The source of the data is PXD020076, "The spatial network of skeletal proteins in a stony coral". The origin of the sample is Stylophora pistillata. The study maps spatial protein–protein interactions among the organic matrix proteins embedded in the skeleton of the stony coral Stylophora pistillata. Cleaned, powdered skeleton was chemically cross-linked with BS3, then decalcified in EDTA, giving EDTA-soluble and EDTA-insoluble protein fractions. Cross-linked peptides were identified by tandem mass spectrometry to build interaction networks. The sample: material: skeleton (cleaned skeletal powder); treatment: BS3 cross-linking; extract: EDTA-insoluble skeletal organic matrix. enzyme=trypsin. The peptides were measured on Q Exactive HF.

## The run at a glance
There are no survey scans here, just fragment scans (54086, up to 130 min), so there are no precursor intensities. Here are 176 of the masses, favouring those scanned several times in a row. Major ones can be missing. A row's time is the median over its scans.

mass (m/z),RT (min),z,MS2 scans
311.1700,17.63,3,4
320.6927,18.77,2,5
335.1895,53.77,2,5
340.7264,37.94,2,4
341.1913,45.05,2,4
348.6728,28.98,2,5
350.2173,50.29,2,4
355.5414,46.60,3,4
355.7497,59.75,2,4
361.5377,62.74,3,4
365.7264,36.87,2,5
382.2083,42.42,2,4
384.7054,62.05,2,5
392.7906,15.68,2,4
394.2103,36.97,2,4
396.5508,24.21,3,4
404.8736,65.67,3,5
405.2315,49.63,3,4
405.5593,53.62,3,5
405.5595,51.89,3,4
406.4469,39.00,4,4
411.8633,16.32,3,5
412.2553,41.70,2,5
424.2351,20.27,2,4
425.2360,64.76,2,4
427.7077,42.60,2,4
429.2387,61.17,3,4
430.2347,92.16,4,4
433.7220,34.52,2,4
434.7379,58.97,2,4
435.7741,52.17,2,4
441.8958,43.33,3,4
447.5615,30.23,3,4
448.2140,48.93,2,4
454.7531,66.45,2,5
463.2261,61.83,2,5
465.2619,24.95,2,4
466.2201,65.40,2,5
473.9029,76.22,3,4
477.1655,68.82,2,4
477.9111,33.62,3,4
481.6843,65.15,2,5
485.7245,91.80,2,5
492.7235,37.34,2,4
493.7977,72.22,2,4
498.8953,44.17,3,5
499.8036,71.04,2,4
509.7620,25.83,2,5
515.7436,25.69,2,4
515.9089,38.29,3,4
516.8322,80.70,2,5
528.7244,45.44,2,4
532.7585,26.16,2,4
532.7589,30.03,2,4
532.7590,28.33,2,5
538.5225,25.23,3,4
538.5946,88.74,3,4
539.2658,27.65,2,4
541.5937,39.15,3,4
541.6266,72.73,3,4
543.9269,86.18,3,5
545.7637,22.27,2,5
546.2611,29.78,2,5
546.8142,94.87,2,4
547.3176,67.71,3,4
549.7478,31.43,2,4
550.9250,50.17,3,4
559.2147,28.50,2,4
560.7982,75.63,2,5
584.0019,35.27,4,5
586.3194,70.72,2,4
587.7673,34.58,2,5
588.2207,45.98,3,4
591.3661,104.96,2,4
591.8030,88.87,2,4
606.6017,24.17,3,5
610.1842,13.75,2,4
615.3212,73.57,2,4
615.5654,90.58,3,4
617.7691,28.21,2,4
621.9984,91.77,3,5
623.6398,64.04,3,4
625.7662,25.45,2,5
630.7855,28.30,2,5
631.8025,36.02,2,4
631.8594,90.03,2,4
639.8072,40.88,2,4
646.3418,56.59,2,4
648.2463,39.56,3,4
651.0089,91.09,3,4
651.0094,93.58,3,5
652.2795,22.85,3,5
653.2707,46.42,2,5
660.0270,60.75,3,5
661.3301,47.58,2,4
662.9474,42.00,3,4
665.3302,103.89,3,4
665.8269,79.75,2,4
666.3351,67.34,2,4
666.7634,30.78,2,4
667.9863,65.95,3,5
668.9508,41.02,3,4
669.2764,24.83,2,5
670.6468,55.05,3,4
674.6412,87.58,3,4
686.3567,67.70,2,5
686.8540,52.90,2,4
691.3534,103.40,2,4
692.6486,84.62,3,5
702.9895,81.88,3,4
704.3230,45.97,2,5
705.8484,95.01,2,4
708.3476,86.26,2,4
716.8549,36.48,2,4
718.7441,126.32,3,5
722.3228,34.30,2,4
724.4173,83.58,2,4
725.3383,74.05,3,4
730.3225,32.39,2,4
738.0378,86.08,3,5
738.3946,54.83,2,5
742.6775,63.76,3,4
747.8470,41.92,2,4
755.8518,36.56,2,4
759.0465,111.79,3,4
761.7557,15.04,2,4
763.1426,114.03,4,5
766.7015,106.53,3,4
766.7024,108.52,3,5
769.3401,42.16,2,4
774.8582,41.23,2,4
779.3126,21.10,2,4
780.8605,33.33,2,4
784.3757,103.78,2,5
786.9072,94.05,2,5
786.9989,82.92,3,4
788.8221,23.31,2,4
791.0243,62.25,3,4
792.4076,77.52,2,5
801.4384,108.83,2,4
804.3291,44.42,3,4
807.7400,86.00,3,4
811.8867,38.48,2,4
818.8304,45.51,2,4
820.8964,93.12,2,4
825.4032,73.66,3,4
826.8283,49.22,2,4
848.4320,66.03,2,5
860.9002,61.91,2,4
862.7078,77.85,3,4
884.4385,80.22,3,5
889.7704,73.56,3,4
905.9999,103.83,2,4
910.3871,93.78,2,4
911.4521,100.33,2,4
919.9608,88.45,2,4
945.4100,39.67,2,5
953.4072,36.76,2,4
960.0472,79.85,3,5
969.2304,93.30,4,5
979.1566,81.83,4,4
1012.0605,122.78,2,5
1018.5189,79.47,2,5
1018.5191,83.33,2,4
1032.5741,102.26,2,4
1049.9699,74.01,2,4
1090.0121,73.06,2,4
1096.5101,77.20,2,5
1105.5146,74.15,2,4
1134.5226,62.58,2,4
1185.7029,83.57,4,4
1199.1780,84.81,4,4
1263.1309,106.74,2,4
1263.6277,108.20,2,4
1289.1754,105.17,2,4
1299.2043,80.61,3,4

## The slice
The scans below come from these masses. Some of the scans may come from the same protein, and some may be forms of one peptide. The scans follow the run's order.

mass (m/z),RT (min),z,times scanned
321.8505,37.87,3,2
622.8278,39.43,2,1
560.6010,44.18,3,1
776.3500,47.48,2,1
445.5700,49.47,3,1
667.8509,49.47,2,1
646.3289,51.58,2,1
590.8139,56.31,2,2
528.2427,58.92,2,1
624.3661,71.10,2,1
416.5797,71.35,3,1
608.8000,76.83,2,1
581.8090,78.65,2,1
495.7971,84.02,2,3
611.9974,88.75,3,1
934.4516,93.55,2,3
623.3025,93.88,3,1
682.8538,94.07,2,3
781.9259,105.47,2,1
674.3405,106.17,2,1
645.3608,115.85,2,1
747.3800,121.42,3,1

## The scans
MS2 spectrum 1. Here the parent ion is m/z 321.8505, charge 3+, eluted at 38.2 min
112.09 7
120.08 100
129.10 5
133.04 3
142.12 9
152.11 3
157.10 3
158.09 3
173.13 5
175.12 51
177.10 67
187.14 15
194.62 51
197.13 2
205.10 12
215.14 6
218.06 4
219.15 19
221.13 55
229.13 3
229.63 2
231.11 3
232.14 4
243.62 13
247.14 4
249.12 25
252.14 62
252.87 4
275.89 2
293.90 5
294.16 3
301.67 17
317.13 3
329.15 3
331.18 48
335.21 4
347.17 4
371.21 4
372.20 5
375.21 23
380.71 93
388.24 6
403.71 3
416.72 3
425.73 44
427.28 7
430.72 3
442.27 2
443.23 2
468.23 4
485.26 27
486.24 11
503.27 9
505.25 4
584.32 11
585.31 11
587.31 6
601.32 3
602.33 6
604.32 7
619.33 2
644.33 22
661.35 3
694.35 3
Assignments: 175.12 = y1 | 388.24 = y3 | 194.62 = y3(2+) | 503.27 = y4 | 252.14 = y4(2+) | 602.33 = y5 | 301.67 = y5(2+) | 375.21 = y6(2+) | 425.73 = y7(2+) | 215.14 = b2 | 158.09 = y1-NH3 | 371.21 = y3-NH3 | 485.26 = y4-H2O | 486.24 = y4-NH3 | 243.62 = y4-NH3(2+) | 585.31 = y5-NH3 | 416.72 = y7-H2O(2+) | 197.13 = b2-H2O | 187.14 = a2 | 219.15 = int(FV-CO) | 221.13 = int(TF-CO) | 231.11 = int(TF-H2O) | 247.14 = int(FV) | 249.12 = int(TF) | 329.15 = int(N[+0.9840]GR) | 112.09 = imm R-NH3 | 120.08 = imm F
Likeliest peptide: ITFVN[+0.9840]GRR
Probability: 99%
From: Vitellogenin (AWC38_SpisGene2954, A0A2B4SSW5)

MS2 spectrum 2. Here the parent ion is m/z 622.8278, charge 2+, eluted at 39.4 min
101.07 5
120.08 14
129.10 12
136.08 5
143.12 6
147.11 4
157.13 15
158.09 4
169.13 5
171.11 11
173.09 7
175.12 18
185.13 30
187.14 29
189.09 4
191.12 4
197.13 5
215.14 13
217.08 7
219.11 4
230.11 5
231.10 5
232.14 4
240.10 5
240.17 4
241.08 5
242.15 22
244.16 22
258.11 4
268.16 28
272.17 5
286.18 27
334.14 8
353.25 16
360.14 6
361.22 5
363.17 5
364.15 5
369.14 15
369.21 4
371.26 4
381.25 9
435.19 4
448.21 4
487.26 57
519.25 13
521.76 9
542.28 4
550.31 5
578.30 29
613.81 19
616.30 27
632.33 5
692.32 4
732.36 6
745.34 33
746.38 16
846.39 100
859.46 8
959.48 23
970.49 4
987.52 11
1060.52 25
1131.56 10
Assignments: 175.12 = y1 | 232.14 = y2 | 487.26 = y5 | 616.30 = y6 | 745.34 = y7 | 846.39 = y8 | 959.48 = y9 | 1060.52 = y10 | 1131.56 = y11 | 185.13 = b2 | 286.18 = b3 | 158.09 = y1-NH3 | 521.76 = y10-H2O(2+) | 268.16 = b3-H2O | 381.25 = b4-H2O | 157.13 = a2 | 173.09 = int(AT) | 187.14 = int(TI-CO) | 197.13 = int(TI-H2O) | 215.14 = int(TI) | 231.10 = int(TE) | 360.14 = int(TEE)
Likeliest peptide: IATITEEPASGR
Probability: 99%
From: Vitellogenin (AWC38_SpisGene2954, A0A2B4SSW5)

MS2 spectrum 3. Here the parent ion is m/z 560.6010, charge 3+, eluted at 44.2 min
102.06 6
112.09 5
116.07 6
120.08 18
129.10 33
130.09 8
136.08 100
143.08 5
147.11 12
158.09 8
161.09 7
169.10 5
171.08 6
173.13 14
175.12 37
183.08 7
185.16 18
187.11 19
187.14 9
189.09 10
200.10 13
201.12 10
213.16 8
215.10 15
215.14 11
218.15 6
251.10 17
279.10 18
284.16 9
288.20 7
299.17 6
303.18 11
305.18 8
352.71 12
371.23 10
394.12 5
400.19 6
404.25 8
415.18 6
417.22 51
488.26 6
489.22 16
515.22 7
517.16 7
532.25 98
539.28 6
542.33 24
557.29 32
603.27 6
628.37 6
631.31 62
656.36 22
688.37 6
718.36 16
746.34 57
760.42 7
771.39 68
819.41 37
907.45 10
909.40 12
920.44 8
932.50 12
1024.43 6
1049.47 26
Assignments: 175.12 = y1 | 303.18 = y2 | 417.22 = y3 | 532.25 = y4 | 631.31 = y5 | 746.34 = y6 | 909.40 = y7 | 1024.43 = y8 | 371.23 = b3 | 557.29 = b5 | 656.36 = b6 | 771.39 = b7 | 1049.47 = b9 | 158.09 = y1-NH3 | 400.19 = y3-NH3 | 515.22 = y4-NH3 | 539.28 = b5-H2O | 628.37 = a6 | 187.11 = int(DV-CO) | 215.10 = int(DV) | 251.10 = int(DY-CO) | 279.10 = int(DY) | 394.12 = int(DYN[+0.9840]) | 415.18 = int(EADV) | 102.06 = imm E | 112.09 = imm R-NH3 | 136.08 = imm Y
Likeliest peptide: KIEADVDYN[+0.9840]VDNQR
Probability: 99%
From: Vitellogenin (AWC38_SpisGene2954, A0A2B4SSW5)

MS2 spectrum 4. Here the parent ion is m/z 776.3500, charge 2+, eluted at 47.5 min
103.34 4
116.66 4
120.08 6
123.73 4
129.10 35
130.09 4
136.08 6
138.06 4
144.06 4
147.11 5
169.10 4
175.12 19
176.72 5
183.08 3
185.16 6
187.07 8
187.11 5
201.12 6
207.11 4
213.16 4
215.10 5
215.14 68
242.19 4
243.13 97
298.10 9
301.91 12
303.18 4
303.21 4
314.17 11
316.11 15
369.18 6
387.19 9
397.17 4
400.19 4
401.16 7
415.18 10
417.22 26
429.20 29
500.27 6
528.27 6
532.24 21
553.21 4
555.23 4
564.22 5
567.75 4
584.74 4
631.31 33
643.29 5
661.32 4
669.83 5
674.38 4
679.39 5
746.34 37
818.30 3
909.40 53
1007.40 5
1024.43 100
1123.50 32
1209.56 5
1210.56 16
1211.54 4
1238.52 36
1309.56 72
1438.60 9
Compared with scan 3, this peptide measures about 128.10 Da lighter. Recurring here: that scan's y1, y2, y3, y4, y5, y6, y7 and y8. Shifted by that mass: scan 3's b3 to 243.13 (b2 here), b5 to 429.20 (b4 here), b6 to 528.27 (b5 here), b7 to 643.29 (b6 here).
Assignments: 175.12 = y1 | 303.18 = y2 | 417.22 = y3 | 532.24 = y4 | 631.31 = y5 | 746.34 = y6 | 909.40 = y7 | 1024.43 = y8 | 1123.50 = y9 | 1238.52 = y10 | 1309.56 = y11 | 1438.60 = y12 | 243.13 = b2 | 314.17 = b3 | 429.20 = b4 | 528.27 = b5 | 643.29 = b6 | 400.19 = y3-NH3 | 1007.40 = y8-NH3 | 215.14 = a2 | 500.27 = a5 | 187.07 = int(AD) | 187.11 = int(DV-CO) | 215.10 = int(DV) | 298.10 = int(EAD-H2O) | 316.11 = int(EAD) | 401.16 = int(ADVD) | 415.18 = int(EADV) | 136.08 = imm Y
Likeliest peptide: IEADVDYN[+0.9840]VDNQR
Probability: 99%
From: Vitellogenin (AWC38_SpisGene2954, A0A2B4SSW5)

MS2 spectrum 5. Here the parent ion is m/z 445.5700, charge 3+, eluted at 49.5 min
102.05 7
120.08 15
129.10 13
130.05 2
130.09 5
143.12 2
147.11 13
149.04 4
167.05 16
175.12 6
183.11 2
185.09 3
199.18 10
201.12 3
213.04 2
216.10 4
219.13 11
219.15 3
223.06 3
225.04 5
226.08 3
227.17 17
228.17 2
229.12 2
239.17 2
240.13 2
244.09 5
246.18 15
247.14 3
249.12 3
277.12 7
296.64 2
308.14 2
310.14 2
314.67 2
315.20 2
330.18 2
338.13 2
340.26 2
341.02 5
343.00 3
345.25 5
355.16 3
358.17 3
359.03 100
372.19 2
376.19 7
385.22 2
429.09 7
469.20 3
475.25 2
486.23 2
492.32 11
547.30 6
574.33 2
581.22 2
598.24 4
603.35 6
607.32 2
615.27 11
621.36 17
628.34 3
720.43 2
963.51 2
Assignments: 147.11 = y1 | 246.18 = y2 | 345.25 = y3 | 492.32 = y4 | 621.36 = y5 | 720.43 = y6 | 963.51 = y8 | 244.09 = b2 | 372.19 = b3 | 486.23 = b4 | 615.27 = b5 | 308.14 = b5(2+) | 129.10 = y1-H2O | 130.09 = y1-NH3 | 228.17 = y2-H2O | 603.35 = y5-H2O | 226.08 = b2-H2O | 355.16 = b3-NH3 | 469.20 = b4-NH3 | 598.24 = b5-NH3 | 216.10 = a2 | 358.17 = int(VEF-H2O) | 376.19 = int(VEF) | 475.25 = int(VEFV) | 102.05 = imm E | 120.08 = imm F
Likeliest peptide: NEKNEVEFVVK
Probability: 99%
From: Vitellogenin (AWC38_SpisGene2954, A0A2B4SSW5)

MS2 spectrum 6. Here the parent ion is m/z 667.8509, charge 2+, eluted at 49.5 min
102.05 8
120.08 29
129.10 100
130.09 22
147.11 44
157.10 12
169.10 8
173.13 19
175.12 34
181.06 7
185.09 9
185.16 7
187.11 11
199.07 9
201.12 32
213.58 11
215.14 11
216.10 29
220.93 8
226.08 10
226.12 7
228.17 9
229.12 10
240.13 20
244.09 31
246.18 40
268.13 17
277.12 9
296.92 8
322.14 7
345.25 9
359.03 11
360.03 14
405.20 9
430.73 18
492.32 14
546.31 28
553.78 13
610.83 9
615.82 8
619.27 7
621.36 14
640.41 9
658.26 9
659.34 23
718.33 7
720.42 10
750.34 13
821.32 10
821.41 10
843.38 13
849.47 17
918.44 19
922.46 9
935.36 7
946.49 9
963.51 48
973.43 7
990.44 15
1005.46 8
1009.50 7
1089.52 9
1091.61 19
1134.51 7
The same neutral mass as scan 5, in a different charge state and at about the same time. Recurring here: that scan's b2, y1, y2, y3, y4, y5, y6 and y8.
Assignments: 147.11 = y1 | 246.18 = y2 | 345.25 = y3 | 492.32 = y4 | 621.36 = y5 | 720.42 = y6 | 849.47 = y7 | 963.51 = y8 | 1091.61 = y9 | 546.31 = y9(2+) | 610.83 = y10(2+) | 244.09 = b2 | 843.38 = b7 | 990.44 = b8 | 1089.52 = b9 | 129.10 = y1-H2O | 130.09 = y1-NH3 | 228.17 = y2-H2O | 946.49 = y8-NH3 | 226.08 = b2-H2O | 973.43 = b8-NH3 | 216.10 = a2 | 659.34 = parent-NH3(2+) | 201.12 = int(EV-CO) | 229.12 = int(EV) | 277.12 = int(EF) | 102.05 = imm E | 120.08 = imm F
Likeliest peptide: NEKNEVEFVVK
Probability: 99%
From: Vitellogenin (AWC38_SpisGene2954, A0A2B4SSW5)

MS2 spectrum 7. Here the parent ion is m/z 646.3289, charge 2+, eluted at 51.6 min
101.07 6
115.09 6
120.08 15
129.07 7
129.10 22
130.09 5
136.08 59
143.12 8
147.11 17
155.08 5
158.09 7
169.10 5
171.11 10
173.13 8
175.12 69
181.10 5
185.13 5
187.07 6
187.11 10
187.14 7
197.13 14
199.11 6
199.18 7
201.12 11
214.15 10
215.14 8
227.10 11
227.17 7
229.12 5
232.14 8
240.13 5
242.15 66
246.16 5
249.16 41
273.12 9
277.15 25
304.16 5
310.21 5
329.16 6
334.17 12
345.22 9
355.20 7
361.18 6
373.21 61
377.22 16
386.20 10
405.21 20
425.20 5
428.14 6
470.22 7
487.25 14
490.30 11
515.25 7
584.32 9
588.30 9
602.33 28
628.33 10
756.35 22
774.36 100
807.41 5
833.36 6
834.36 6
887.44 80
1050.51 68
Assignments: 147.11 = y1 | 373.21 = y3 | 487.25 = y4 | 588.30 = y5 | 774.36 = y7 | 887.44 = y8 | 1050.51 = y9 | 129.07 = b2 | 242.15 = b3 | 405.21 = b4 | 129.10 = y1-H2O | 130.09 = y1-NH3 | 355.20 = y3-H2O | 470.22 = y4-NH3 | 756.35 = y7-H2O | 101.07 = a2 | 214.15 = a3 | 377.22 = a4 | 143.12 = int(GI-CO) | 171.11 = int(GI) | 187.07 = int(Q[+0.9840]G) | 199.11 = int(PE-CO) | 227.10 = int(PE) | 249.16 = int(IY-CO) | 273.12 = int(GTN) | 277.15 = int(IY) | 334.17 = int(GIY) | 136.08 = imm Y
Likeliest peptide: AGIYLQ[+0.9840]GTNPEK
Probability: 98%
From: Vitellogenin (AWC38_SpisGene2954, A0A2B4SSW5)

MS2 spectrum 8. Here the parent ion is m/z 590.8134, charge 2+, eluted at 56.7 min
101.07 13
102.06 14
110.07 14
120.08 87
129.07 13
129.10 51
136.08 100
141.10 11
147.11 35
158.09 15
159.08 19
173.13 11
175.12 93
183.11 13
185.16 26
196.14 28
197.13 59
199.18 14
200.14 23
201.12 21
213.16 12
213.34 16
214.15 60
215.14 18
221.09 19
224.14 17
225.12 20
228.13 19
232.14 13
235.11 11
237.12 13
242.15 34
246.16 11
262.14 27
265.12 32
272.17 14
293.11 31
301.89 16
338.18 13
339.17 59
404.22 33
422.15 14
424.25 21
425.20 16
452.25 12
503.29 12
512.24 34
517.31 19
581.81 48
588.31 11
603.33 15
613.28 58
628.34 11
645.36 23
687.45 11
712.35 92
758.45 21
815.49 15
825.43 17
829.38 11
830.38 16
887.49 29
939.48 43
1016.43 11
Assignments: 147.11 = y1 | 262.14 = y2 | 425.20 = y3 | 512.24 = y4 | 613.28 = y5 | 712.35 = y6 | 825.43 = y7 | 939.48 = y8 | 242.15 = b2 | 129.10 = y1-H2O | 224.14 = b2-H2O | 225.12 = b2-NH3 | 338.18 = b3-H2O | 339.17 = b3-NH3 | 452.25 = b4-NH3 | 101.07 = a1 | 214.15 = a2 | 581.81 = parent-H2O(2+) | 173.13 = int(VT-CO) | 183.11 = int(VT-H2O) | 185.16 = int(IV-CO) | 200.14 = int(LN-CO) | 201.12 = int(VT) | 213.16 = int(IV) | 228.13 = int(LN) | 136.08 = imm Y
Likeliest peptide: QLNIVTSYN[+0.9840]K
Probability: 99%
From: Vitellogenin (AWC38_SpisGene2954, A0A2B4SSW5)

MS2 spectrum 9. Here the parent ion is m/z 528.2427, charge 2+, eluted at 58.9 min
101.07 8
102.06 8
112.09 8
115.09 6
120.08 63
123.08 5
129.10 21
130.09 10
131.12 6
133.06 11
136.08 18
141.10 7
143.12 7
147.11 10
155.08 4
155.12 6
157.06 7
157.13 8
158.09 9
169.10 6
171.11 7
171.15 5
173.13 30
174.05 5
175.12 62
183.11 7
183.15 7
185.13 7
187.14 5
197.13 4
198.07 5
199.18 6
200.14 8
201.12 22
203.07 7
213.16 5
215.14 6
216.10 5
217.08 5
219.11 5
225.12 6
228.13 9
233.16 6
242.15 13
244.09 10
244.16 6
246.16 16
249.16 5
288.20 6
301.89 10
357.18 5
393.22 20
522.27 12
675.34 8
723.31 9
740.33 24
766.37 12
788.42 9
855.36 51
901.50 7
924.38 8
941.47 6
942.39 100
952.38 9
Assignments: 175.12 = y1 | 246.16 = y2 | 393.22 = y3 | 522.27 = y4 | 740.33 = y5 | 855.36 = y6 | 942.39 = y7 | 201.12 = b2 | 158.09 = y1-NH3 | 723.31 = y5-NH3 | 924.38 = y7-H2O | 183.11 = b2-H2O | 173.13 = a2 | 203.07 = int(SD) | 219.11 = int(FA) | 102.06 = imm E | 112.09 = imm R-NH3 | 120.08 = imm F
Likeliest peptide: LSDW[+31.9898]EFAR
Probability: 90%
From: Vitellogenin (AWC38_SpisGene2954, A0A2B4SSW5)

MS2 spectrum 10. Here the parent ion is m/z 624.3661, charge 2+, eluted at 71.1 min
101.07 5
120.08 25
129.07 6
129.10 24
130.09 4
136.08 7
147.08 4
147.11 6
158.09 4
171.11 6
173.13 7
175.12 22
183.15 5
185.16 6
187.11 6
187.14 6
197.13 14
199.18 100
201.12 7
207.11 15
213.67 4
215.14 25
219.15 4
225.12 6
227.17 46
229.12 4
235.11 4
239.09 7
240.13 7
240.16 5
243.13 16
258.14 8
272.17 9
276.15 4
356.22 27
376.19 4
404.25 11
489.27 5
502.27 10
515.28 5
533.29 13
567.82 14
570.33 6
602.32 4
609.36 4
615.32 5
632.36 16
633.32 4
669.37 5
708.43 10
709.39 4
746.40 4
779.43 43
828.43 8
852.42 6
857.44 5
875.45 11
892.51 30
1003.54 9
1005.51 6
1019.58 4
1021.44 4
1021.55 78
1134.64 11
Assignments: 147.11 = y1 | 276.15 = y2 | 404.25 = y3 | 533.29 = y4 | 632.36 = y5 | 779.43 = y6 | 892.51 = y7 | 1021.55 = y8 | 1134.64 = y9 | 567.82 = y9(2+) | 227.17 = b2 | 356.22 = b3 | 129.10 = y1-H2O | 130.09 = y1-NH3 | 258.14 = y2-H2O | 1003.54 = y8-H2O | 502.27 = y8-H2O(2+) | 199.18 = a2 | 201.12 = int(VE-CO) | 215.14 = int(IE-CO) | 225.12 = int(IE-H2O) | 229.12 = int(VE) | 243.13 = int(IE) | 376.19 = int(FVE) | 489.27 = int(EIFV) | 120.08 = imm F
Likeliest peptide: IIEIFVEKEK
Probability: 99%
From: Vitellogenin (AWC38_SpisGene2954, A0A2B4SSW5)

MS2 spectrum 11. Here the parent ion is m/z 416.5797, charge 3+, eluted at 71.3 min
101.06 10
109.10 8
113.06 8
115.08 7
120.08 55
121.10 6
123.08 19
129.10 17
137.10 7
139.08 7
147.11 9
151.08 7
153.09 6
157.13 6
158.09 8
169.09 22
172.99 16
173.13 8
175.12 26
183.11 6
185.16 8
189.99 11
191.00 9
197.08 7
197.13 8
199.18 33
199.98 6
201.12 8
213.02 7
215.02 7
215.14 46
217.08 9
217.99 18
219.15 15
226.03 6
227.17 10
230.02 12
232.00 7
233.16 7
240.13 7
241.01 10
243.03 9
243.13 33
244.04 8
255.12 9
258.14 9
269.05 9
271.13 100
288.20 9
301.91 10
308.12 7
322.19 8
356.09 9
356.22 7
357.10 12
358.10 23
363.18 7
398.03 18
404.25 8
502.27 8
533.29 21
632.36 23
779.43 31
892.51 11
The same neutral mass as scan 10, at another charge and at about the same time. The peaks in common include that scan's b2, b3, y1, y3, y4, y5, y6 and y7.
Assignments: 147.11 = y1 | 404.25 = y3 | 533.29 = y4 | 632.36 = y5 | 779.43 = y6 | 892.51 = y7 | 227.17 = b2 | 356.22 = b3 | 129.10 = y1-H2O | 258.14 = y2-H2O | 502.27 = y8-H2O(2+) | 199.18 = a2 | 120.08 = imm F
Likeliest peptide: IIEIFVEKEK
Probability: 99%
From: Vitellogenin (AWC38_SpisGene2954, A0A2B4SSW5)

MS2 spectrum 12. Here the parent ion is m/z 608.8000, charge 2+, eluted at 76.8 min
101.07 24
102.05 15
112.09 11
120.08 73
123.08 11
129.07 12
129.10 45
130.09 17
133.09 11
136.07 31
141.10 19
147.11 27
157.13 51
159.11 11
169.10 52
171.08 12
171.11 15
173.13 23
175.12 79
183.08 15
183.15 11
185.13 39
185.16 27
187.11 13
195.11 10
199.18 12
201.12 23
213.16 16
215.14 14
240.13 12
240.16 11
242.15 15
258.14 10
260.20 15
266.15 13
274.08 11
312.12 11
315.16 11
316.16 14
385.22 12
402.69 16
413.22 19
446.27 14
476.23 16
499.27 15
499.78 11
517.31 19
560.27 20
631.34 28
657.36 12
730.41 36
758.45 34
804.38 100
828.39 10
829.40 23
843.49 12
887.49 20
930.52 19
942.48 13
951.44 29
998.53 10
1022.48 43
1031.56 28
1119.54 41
Assignments: 175.12 = y1 | 804.38 = y7 | 402.69 = y7(2+) | 951.44 = y8 | 476.23 = y8(2+) | 1022.48 = y9 | 1119.54 = y10 | 195.11 = b2 | 266.15 = b3 | 413.22 = b4 | 385.22 = a4 | 316.16 = int(PAF) | 112.09 = imm R-NH3 | 120.08 = imm F
Likeliest peptide: PPAFPFC[+57.0215]GPAR
Probability: 99%
From: Vitellogenin (AWC38_SpisGene2954, A0A2B4SSW5)

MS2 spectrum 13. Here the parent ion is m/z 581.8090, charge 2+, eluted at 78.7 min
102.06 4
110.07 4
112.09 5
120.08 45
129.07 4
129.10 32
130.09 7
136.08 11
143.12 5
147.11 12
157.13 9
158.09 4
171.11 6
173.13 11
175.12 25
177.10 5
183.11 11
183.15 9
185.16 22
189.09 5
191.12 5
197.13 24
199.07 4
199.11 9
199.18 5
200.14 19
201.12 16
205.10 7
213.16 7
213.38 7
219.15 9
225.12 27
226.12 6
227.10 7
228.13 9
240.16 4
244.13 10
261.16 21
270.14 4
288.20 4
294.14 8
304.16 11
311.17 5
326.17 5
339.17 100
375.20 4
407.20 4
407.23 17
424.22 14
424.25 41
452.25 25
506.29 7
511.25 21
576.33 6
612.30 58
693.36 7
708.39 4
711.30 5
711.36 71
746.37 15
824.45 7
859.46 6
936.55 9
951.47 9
Assignments: 147.11 = y1 | 261.16 = y2 | 424.22 = y3 | 511.25 = y4 | 612.30 = y5 | 711.36 = y6 | 824.45 = y7 | 225.12 = b2 | 339.17 = b3 | 452.25 = b4 | 129.10 = y1-H2O | 130.09 = y1-NH3 | 244.13 = y2-NH3 | 407.20 = y3-NH3 | 693.36 = y6-H2O | 197.13 = a2 | 311.17 = a3 | 424.25 = a4 | 173.13 = int(VT-CO) | 183.11 = int(VT-H2O) | 185.16 = int(IV-CO) | 189.09 = int(TS) | 200.14 = int(LN-CO) | 201.12 = int(VT) | 213.16 = int(IV) | 228.13 = int(LN) | 136.08 = imm Y
Likeliest peptide: [-17.0265]-QLNIVTSYNK
Probability: 99%
From: Vitellogenin (AWC38_SpisGene2954, A0A2B4SSW5)

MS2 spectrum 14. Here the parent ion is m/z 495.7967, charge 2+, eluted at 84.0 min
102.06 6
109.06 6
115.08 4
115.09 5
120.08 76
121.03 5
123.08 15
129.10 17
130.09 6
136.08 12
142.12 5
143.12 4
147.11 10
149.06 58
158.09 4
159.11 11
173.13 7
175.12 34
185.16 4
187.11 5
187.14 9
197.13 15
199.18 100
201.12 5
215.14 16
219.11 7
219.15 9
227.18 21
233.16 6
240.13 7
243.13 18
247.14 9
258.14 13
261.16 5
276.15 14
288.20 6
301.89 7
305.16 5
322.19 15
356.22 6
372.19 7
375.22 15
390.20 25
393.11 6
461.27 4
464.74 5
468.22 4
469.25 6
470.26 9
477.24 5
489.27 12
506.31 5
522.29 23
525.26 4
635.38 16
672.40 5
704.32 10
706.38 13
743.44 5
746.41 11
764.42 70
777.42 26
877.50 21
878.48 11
Against scan 11, the neutral mass is about 257.14 Da lighter. Shared peaks include that scan's b2, b3 and y1. Moved by the same mass: that scan's y4 to 276.15 (y2 here), y5 to 375.22 (y3 here), y6 to 522.29 (y4 here), y7 to 635.38 (y5 here).
Assignments: 147.11 = y1 | 276.15 = y2 | 375.22 = y3 | 522.29 = y4 | 635.38 = y5 | 764.42 = y6 | 877.50 = y7 | 227.18 = b2 | 356.22 = b3 | 129.10 = y1-H2O | 130.09 = y1-NH3 | 258.14 = y2-H2O | 746.41 = y6-H2O | 199.18 = a2 | 215.14 = int(IE-CO) | 219.15 = int(FV-CO) | 233.16 = int(IF-CO) | 243.13 = int(IE) | 247.14 = int(FV) | 261.16 = int(IF) | 372.19 = int(EIF-H2O) | 390.20 = int(EIF) | 489.27 = int(EIFV) | 102.06 = imm E | 120.08 = imm F
Likeliest peptide: IIEIFVEK
Probability: 99%
From: Vitellogenin (AWC38_SpisGene2954, A0A2B4SSW5)

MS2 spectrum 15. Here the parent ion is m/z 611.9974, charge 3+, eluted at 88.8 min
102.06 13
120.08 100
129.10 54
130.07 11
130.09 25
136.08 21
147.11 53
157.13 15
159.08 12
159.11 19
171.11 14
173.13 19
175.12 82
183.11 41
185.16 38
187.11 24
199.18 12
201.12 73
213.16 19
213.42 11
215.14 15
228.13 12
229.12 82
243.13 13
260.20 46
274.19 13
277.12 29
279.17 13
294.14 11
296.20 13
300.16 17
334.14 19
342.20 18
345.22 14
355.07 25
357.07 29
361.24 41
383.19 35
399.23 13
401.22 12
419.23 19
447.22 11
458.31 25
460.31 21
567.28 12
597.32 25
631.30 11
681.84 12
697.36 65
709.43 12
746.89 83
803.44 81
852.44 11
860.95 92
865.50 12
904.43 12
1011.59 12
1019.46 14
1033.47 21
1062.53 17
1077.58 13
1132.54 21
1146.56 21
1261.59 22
Assignments: 147.11 = y1 | 260.20 = y2 | 361.24 = y3 | 460.31 = y4 | 865.50 = y7 | 1077.58 = y9 | 697.36 = y11(2+) | 746.89 = y12(2+) | 803.44 = y13(2+) | 860.95 = y14(2+) | 229.12 = b2 | 342.20 = b3 | 1132.54 = b9 | 129.10 = y1-H2O | 130.09 = y1-NH3 | 201.12 = a2 | 185.16 = int(IV-CO) | 213.16 = int(IV) | 215.14 = int(TL) | 243.13 = int(IE) | 102.06 = imm E | 136.08 = imm Y
Likeliest peptide: IDIVC[+57.0215]RPDYIEVTLK
Probability: 98%
From: CUB and zona pellucida-like domain-containing protein 1 (Cuzd1, A0A2B4SE83)

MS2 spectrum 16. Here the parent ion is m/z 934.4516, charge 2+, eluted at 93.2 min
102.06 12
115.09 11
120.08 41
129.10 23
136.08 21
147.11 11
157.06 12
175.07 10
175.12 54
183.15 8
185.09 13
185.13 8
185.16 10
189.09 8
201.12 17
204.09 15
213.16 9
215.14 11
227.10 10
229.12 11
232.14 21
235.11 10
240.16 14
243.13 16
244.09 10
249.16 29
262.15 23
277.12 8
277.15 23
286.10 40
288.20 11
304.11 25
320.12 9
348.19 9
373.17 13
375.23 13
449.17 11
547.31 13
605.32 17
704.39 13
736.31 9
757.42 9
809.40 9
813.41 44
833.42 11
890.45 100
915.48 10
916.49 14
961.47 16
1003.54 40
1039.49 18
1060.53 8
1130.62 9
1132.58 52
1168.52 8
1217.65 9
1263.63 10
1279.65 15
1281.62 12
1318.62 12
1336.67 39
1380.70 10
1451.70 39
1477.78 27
Assignments: 175.12 = y1 | 262.15 = y2 | 375.23 = y3 | 605.32 = y5 | 704.39 = y6 | 833.42 = y7 | 890.45 = y8 | 1003.54 = y9 | 1132.58 = y10 | 1279.65 = y11 | 1336.67 = y12 | 1451.70 = y13 | 175.07 = b2 | 304.11 = b3 | 736.31 = b7 | 157.06 = b2-H2O | 286.10 = b3-H2O | 201.12 = int(VT) | 215.14 = int(EL-CO) | 229.12 = int(LD) | 243.13 = int(EL) | 277.12 = int(FE) | 320.12 = int(DGF) | 449.17 = int(DGFE) | 102.06 = imm E | 120.08 = imm F
Likeliest peptide: SSELDGFEIGEVTEISR
Probability: 99%
From: Vitellogenin (AWC38_SpisGene2954, A0A2B4SSW5)

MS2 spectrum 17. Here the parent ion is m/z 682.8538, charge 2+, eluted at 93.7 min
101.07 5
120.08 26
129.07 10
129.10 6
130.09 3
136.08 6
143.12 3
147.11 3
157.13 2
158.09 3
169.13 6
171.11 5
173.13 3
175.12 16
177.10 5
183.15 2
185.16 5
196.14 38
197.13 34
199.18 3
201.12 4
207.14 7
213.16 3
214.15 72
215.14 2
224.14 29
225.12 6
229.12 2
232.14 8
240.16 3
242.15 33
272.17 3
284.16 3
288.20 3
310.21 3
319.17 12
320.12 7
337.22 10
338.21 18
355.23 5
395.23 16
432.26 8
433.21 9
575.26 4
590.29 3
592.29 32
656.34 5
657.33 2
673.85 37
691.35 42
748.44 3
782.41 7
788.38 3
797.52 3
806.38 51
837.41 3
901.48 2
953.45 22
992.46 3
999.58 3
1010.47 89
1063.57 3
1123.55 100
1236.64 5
Assignments: 175.12 = y1 | 232.14 = y2 | 319.17 = y3 | 432.26 = y4 | 592.29 = y5 | 691.35 = y6 | 806.38 = y7 | 953.45 = y8 | 1010.47 = y9 | 1123.55 = y10 | 1236.64 = y11 | 242.15 = b2 | 355.23 = b3 | 158.09 = y1-NH3 | 575.26 = y5-NH3 | 788.38 = y7-H2O | 992.46 = y9-H2O | 224.14 = b2-H2O | 225.12 = b2-NH3 | 337.22 = b3-H2O | 338.21 = b3-NH3 | 395.23 = b4-NH3 | 656.34 = b6-H2O | 101.07 = a1 | 214.15 = a2 | 673.85 = parent-H2O(2+) | 143.12 = int(LG-CO) | 171.11 = int(LG) | 173.13 = int(LS-CO) | 201.12 = int(LS) | 320.12 = int(GFD) | 433.21 = int(LGFD) | 120.08 = imm F
Likeliest peptide: QILGFDVC[+57.0215]LSGR
Probability: 99%
From: Vitellogenin (AWC38_SpisGene2954, A0A2B4SSW5)

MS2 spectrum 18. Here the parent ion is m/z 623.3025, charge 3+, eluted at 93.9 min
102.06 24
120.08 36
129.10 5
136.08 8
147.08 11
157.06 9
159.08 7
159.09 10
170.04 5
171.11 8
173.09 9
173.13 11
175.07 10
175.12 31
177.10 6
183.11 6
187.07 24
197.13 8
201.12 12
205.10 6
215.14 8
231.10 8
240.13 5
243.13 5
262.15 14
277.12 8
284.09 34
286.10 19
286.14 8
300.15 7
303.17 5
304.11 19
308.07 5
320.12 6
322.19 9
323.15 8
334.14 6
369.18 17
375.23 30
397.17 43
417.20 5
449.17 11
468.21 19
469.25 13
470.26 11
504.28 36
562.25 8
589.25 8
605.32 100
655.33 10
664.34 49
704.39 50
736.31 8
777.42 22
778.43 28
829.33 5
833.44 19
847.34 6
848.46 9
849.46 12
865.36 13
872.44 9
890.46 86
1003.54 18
The same neutral mass as scan 16, in a different charge state. The peaks in common include that scan's y1, y2, y3, y5, y6, y7, y8 and y9.
Assignments: 175.12 = y1 | 262.15 = y2 | 375.23 = y3 | 504.28 = y4 | 605.32 = y5 | 303.17 = y5(2+) | 704.39 = y6 | 833.44 = y7 | 890.46 = y8 | 1003.54 = y9 | 175.07 = b2 | 304.11 = b3 | 417.20 = b4 | 589.25 = b6 | 736.31 = b7 | 865.36 = b8 | 872.44 = y8-H2O | 157.06 = b2-H2O | 286.10 = b3-H2O | 847.34 = b8-H2O | 147.08 = a2 | 159.08 = int(GE-CO) | 171.11 = int(IG) | 173.13 = int(VT-CO) | 177.10 = int(GF-CO) | 183.11 = int(VT-H2O) | 187.07 = int(GE) | 201.12 = int(VT) | 205.10 = int(GF) | 215.14 = int(EL-CO) | 231.10 = int(TE) | 243.13 = int(EL) | 277.12 = int(FE) | 286.14 = int(LDG) | 300.15 = int(EIG) | 320.12 = int(DGF) | 334.14 = int(GFE) | 449.17 = int(DGFE) | 102.06 = imm E | 120.08 = imm F
Likeliest peptide: SSELDGFEIGEVTEISR
Probability: 99%
From: Vitellogenin (AWC38_SpisGene2954, A0A2B4SSW5)

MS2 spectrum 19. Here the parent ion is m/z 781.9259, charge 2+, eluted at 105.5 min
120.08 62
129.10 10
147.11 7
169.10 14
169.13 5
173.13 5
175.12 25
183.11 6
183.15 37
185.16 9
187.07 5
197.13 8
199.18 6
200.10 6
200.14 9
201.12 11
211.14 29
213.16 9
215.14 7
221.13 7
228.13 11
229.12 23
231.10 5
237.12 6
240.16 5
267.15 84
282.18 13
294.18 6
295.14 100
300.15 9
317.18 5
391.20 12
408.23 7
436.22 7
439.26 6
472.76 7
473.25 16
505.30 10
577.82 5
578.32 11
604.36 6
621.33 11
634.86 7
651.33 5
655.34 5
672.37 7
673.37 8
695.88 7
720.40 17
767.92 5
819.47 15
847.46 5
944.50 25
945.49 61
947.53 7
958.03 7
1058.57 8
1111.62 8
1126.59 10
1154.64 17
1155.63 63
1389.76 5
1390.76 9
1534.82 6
Assignments: 147.11 = y1 | 505.30 = y5 | 604.36 = y6 | 945.49 = y9 | 473.25 = y9(2+) | 1155.63 = y11 | 578.32 = y11(2+) | 634.86 = y12(2+) | 295.14 = b2 | 408.23 = b3 | 129.10 = y1-H2O | 267.15 = a2 | 173.13 = int(VT-CO) | 183.11 = int(VT-H2O) | 183.15 = int(IP-CO) | 197.13 = int(TL-H2O) | 201.12 = int(VT) | 211.14 = int(IP) | 215.14 = int(TL) | 229.12 = int(Q[+0.9840]V) | 651.33 = int(PLPDQ[+0.9840]V) | 120.08 = imm F
Likeliest peptide: FFIPLPDQ[+0.9840]VTLSGK
Probability: 65%
Other contenders: another sequence or form (35%)
From: Vitellogenin (AWC38_SpisGene2954, A0A2B4SSW5), if the peptide is right

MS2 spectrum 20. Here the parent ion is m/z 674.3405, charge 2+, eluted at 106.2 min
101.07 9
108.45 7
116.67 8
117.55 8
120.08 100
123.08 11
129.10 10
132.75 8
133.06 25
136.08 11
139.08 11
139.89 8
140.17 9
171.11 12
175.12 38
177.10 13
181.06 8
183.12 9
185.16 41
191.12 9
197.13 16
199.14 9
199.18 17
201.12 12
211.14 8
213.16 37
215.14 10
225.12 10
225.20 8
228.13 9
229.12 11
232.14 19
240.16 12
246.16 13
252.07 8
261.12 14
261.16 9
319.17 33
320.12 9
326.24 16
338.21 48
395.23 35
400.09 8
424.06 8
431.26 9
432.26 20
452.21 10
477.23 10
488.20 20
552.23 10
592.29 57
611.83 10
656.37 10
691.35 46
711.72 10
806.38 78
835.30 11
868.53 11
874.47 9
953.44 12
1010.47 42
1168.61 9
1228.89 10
Compared with scan 17, the neutral mass is about 17.03 Da lighter. Recurring here: that scan's y2, y3, y4, y5, y6, y7, y8 and y9. Moved by the same mass: scan 17's b2 to 225.12, b3 to 338.21.
Assignments: 175.12 = y1 | 232.14 = y2 | 319.17 = y3 | 432.26 = y4 | 592.29 = y5 | 691.35 = y6 | 806.38 = y7 | 953.44 = y8 | 477.23 = y8(2+) | 1010.47 = y9 | 225.12 = b2 | 338.21 = b3 | 395.23 = b4 | 197.13 = a2 | 171.11 = int(LG) | 201.12 = int(LS) | 320.12 = int(GFD) | 431.26 = int(ILGF) | 101.07 = imm Q | 120.08 = imm F
Likeliest peptide: [-17.0265]-QILGFDVC[+57.0215]LSGR
Probability: 99%
From: Vitellogenin (AWC38_SpisGene2954, A0A2B4SSW5)

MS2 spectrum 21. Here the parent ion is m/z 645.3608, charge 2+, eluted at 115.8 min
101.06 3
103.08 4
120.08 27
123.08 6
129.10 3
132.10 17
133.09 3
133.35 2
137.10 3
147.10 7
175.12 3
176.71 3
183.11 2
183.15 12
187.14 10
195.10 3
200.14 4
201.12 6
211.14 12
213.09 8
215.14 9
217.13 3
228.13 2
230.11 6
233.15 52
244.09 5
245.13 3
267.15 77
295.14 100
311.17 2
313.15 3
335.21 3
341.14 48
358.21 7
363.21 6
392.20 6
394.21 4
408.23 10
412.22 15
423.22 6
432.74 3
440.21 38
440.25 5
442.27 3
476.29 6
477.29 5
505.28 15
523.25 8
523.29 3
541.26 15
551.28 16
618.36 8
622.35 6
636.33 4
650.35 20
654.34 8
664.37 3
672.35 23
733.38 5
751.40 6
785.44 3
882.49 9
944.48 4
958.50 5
Assignments: 132.10 = y1 | 233.15 = y2 | 672.35 = y6 | 785.44 = y7 | 882.49 = y8 | 295.14 = b2 | 408.23 = b3 | 505.28 = b4 | 618.36 = b5 | 958.50 = b8 | 215.14 = y2-H2O | 442.27 = y4-H2O | 654.34 = y6-H2O | 267.15 = a2 | 477.29 = a4 | 183.11 = int(VT-H2O) | 183.15 = int(IP-CO) | 200.14 = int(QV-CO) | 201.12 = int(VT) | 211.14 = int(IP) | 213.09 = int(PD) | 228.13 = int(QV) | 244.09 = int(DQ) | 341.14 = int(PDQ) | 358.21 = int(FIP) | 423.22 = int(PLPD) | 440.21 = int(PDQV) | 541.26 = int(PDQVT) | 551.28 = int(PLPDQ) | 650.35 = int(PLPDQV) | 120.08 = imm F
Likeliest peptide: FFIPLPDQVTL
Probability: 99%
From: Vitellogenin (AWC38_SpisGene2954, A0A2B4SSW5)

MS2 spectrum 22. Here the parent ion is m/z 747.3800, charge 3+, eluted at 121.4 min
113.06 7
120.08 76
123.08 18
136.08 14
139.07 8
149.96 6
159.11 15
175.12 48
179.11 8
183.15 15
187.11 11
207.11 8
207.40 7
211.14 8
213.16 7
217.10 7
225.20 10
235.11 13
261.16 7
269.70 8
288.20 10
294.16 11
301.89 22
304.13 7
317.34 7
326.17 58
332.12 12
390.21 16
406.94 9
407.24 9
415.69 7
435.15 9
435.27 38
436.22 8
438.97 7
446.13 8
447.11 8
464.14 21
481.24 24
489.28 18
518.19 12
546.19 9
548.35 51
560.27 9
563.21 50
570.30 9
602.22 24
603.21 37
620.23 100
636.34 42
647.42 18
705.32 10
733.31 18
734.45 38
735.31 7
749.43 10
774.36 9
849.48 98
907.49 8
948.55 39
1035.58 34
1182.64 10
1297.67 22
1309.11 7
Assignments: 175.12 = y1 | 288.20 = y2 | 435.27 = y3 | 548.35 = y4 | 647.42 = y5 | 734.45 = y6 | 849.48 = y7 | 948.55 = y8 | 1035.58 = y9 | 1182.64 = y10 | 1297.67 = y11 | 464.14 = b4 | 563.21 = b5 | 620.23 = b6 | 733.31 = b7 | 446.13 = b4-H2O | 447.11 = b4-NH3 | 546.19 = b5-NH3 | 602.22 = b6-H2O | 603.21 = b6-NH3 | 705.32 = a7 | 159.11 = int(SV-CO) | 183.15 = int(LP-CO) | 187.11 = int(SV) | 207.11 = int(FS-CO) | 211.14 = int(LP) | 213.16 = int(VL) | 217.10 = int(FS-H2O) | 235.11 = int(FS) | 261.16 = int(LF) | 326.17 = int(PLD) | 435.15 = int(PSC[+47.9847]V) | 560.27 = int(PLDFS) | 120.08 = imm F
Likeliest peptide: QPSC[+47.9847]VGLPLDFSVDSVLFLR
Probability: 85%
Other contenders: another sequence or form (15%)
From: Vitellogenin (AWC38_SpisGene2954, A0A2B4SSW5)

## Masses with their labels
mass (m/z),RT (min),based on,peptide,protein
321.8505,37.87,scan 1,ITFVN[+0.9840]GRR,Vitellogenin (A0A2B4SSW5)
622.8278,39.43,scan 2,IATITEEPASGR,Vitellogenin (A0A2B4SSW5)
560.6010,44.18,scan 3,KIEADVDYN[+0.9840]VDNQR,Vitellogenin (A0A2B4SSW5)
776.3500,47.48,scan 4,IEADVDYN[+0.9840]VDNQR,Vitellogenin (A0A2B4SSW5)
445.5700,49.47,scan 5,NEKNEVEFVVK,Vitellogenin (A0A2B4SSW5)
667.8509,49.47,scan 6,NEKNEVEFVVK,Vitellogenin (A0A2B4SSW5)
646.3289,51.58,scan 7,AGIYLQ[+0.9840]GTNPEK,Vitellogenin (A0A2B4SSW5)
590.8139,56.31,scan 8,QLNIVTSYN[+0.9840]K,Vitellogenin (A0A2B4SSW5)
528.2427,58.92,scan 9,LSDW[+31.9898]EFAR,Vitellogenin (A0A2B4SSW5)
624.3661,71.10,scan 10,IIEIFVEKEK,Vitellogenin (A0A2B4SSW5)
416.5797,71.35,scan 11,IIEIFVEKEK,Vitellogenin (A0A2B4SSW5)
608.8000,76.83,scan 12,PPAFPFC[+57.0215]GPAR,Vitellogenin (A0A2B4SSW5)
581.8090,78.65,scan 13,[-17.0265]-QLNIVTSYNK,Vitellogenin (A0A2B4SSW5)
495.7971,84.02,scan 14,IIEIFVEK,Vitellogenin (A0A2B4SSW5)
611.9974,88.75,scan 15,IDIVC[+57.0215]RPDYIEVTLK,Cuzd1
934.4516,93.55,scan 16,SSELDGFEIGEVTEISR,Vitellogenin (A0A2B4SSW5)
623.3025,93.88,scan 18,SSELDGFEIGEVTEISR,Vitellogenin (A0A2B4SSW5)
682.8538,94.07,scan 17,QILGFDVC[+57.0215]LSGR,Vitellogenin (A0A2B4SSW5)
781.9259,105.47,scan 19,FFIPLPDQ[+0.9840]VTLSGK (uncertain),"Vitellogenin (A0A2B4SSW5), if the peptide is right"
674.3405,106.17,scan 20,[-17.0265]-QILGFDVC[+57.0215]LSGR,Vitellogenin (A0A2B4SSW5)
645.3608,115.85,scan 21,FFIPLPDQVTL,Vitellogenin (A0A2B4SSW5)
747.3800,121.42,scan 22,QPSC[+47.9847]VGLPLDFSVDSVLFLR,Vitellogenin (A0A2B4SSW5)

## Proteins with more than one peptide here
- Scans 1, 2, 3, 4, 5, 6, 7, 8, 9, 10, 11, 12, 13, 14, 16, 17, 18, 20, 21 and 22: 15 peptides of Vitellogenin (AWC38_SpisGene2954, A0A2B4SSW5). These scans cover residues 670-689, 702-712, 806-822, 905-912, 1032-1043, 1052-1062, 1096-1121, 1179-1188, 1212-1230, 1331-1340 and 1369-1380 of its 1551 residues. Scan 19 may belong here too.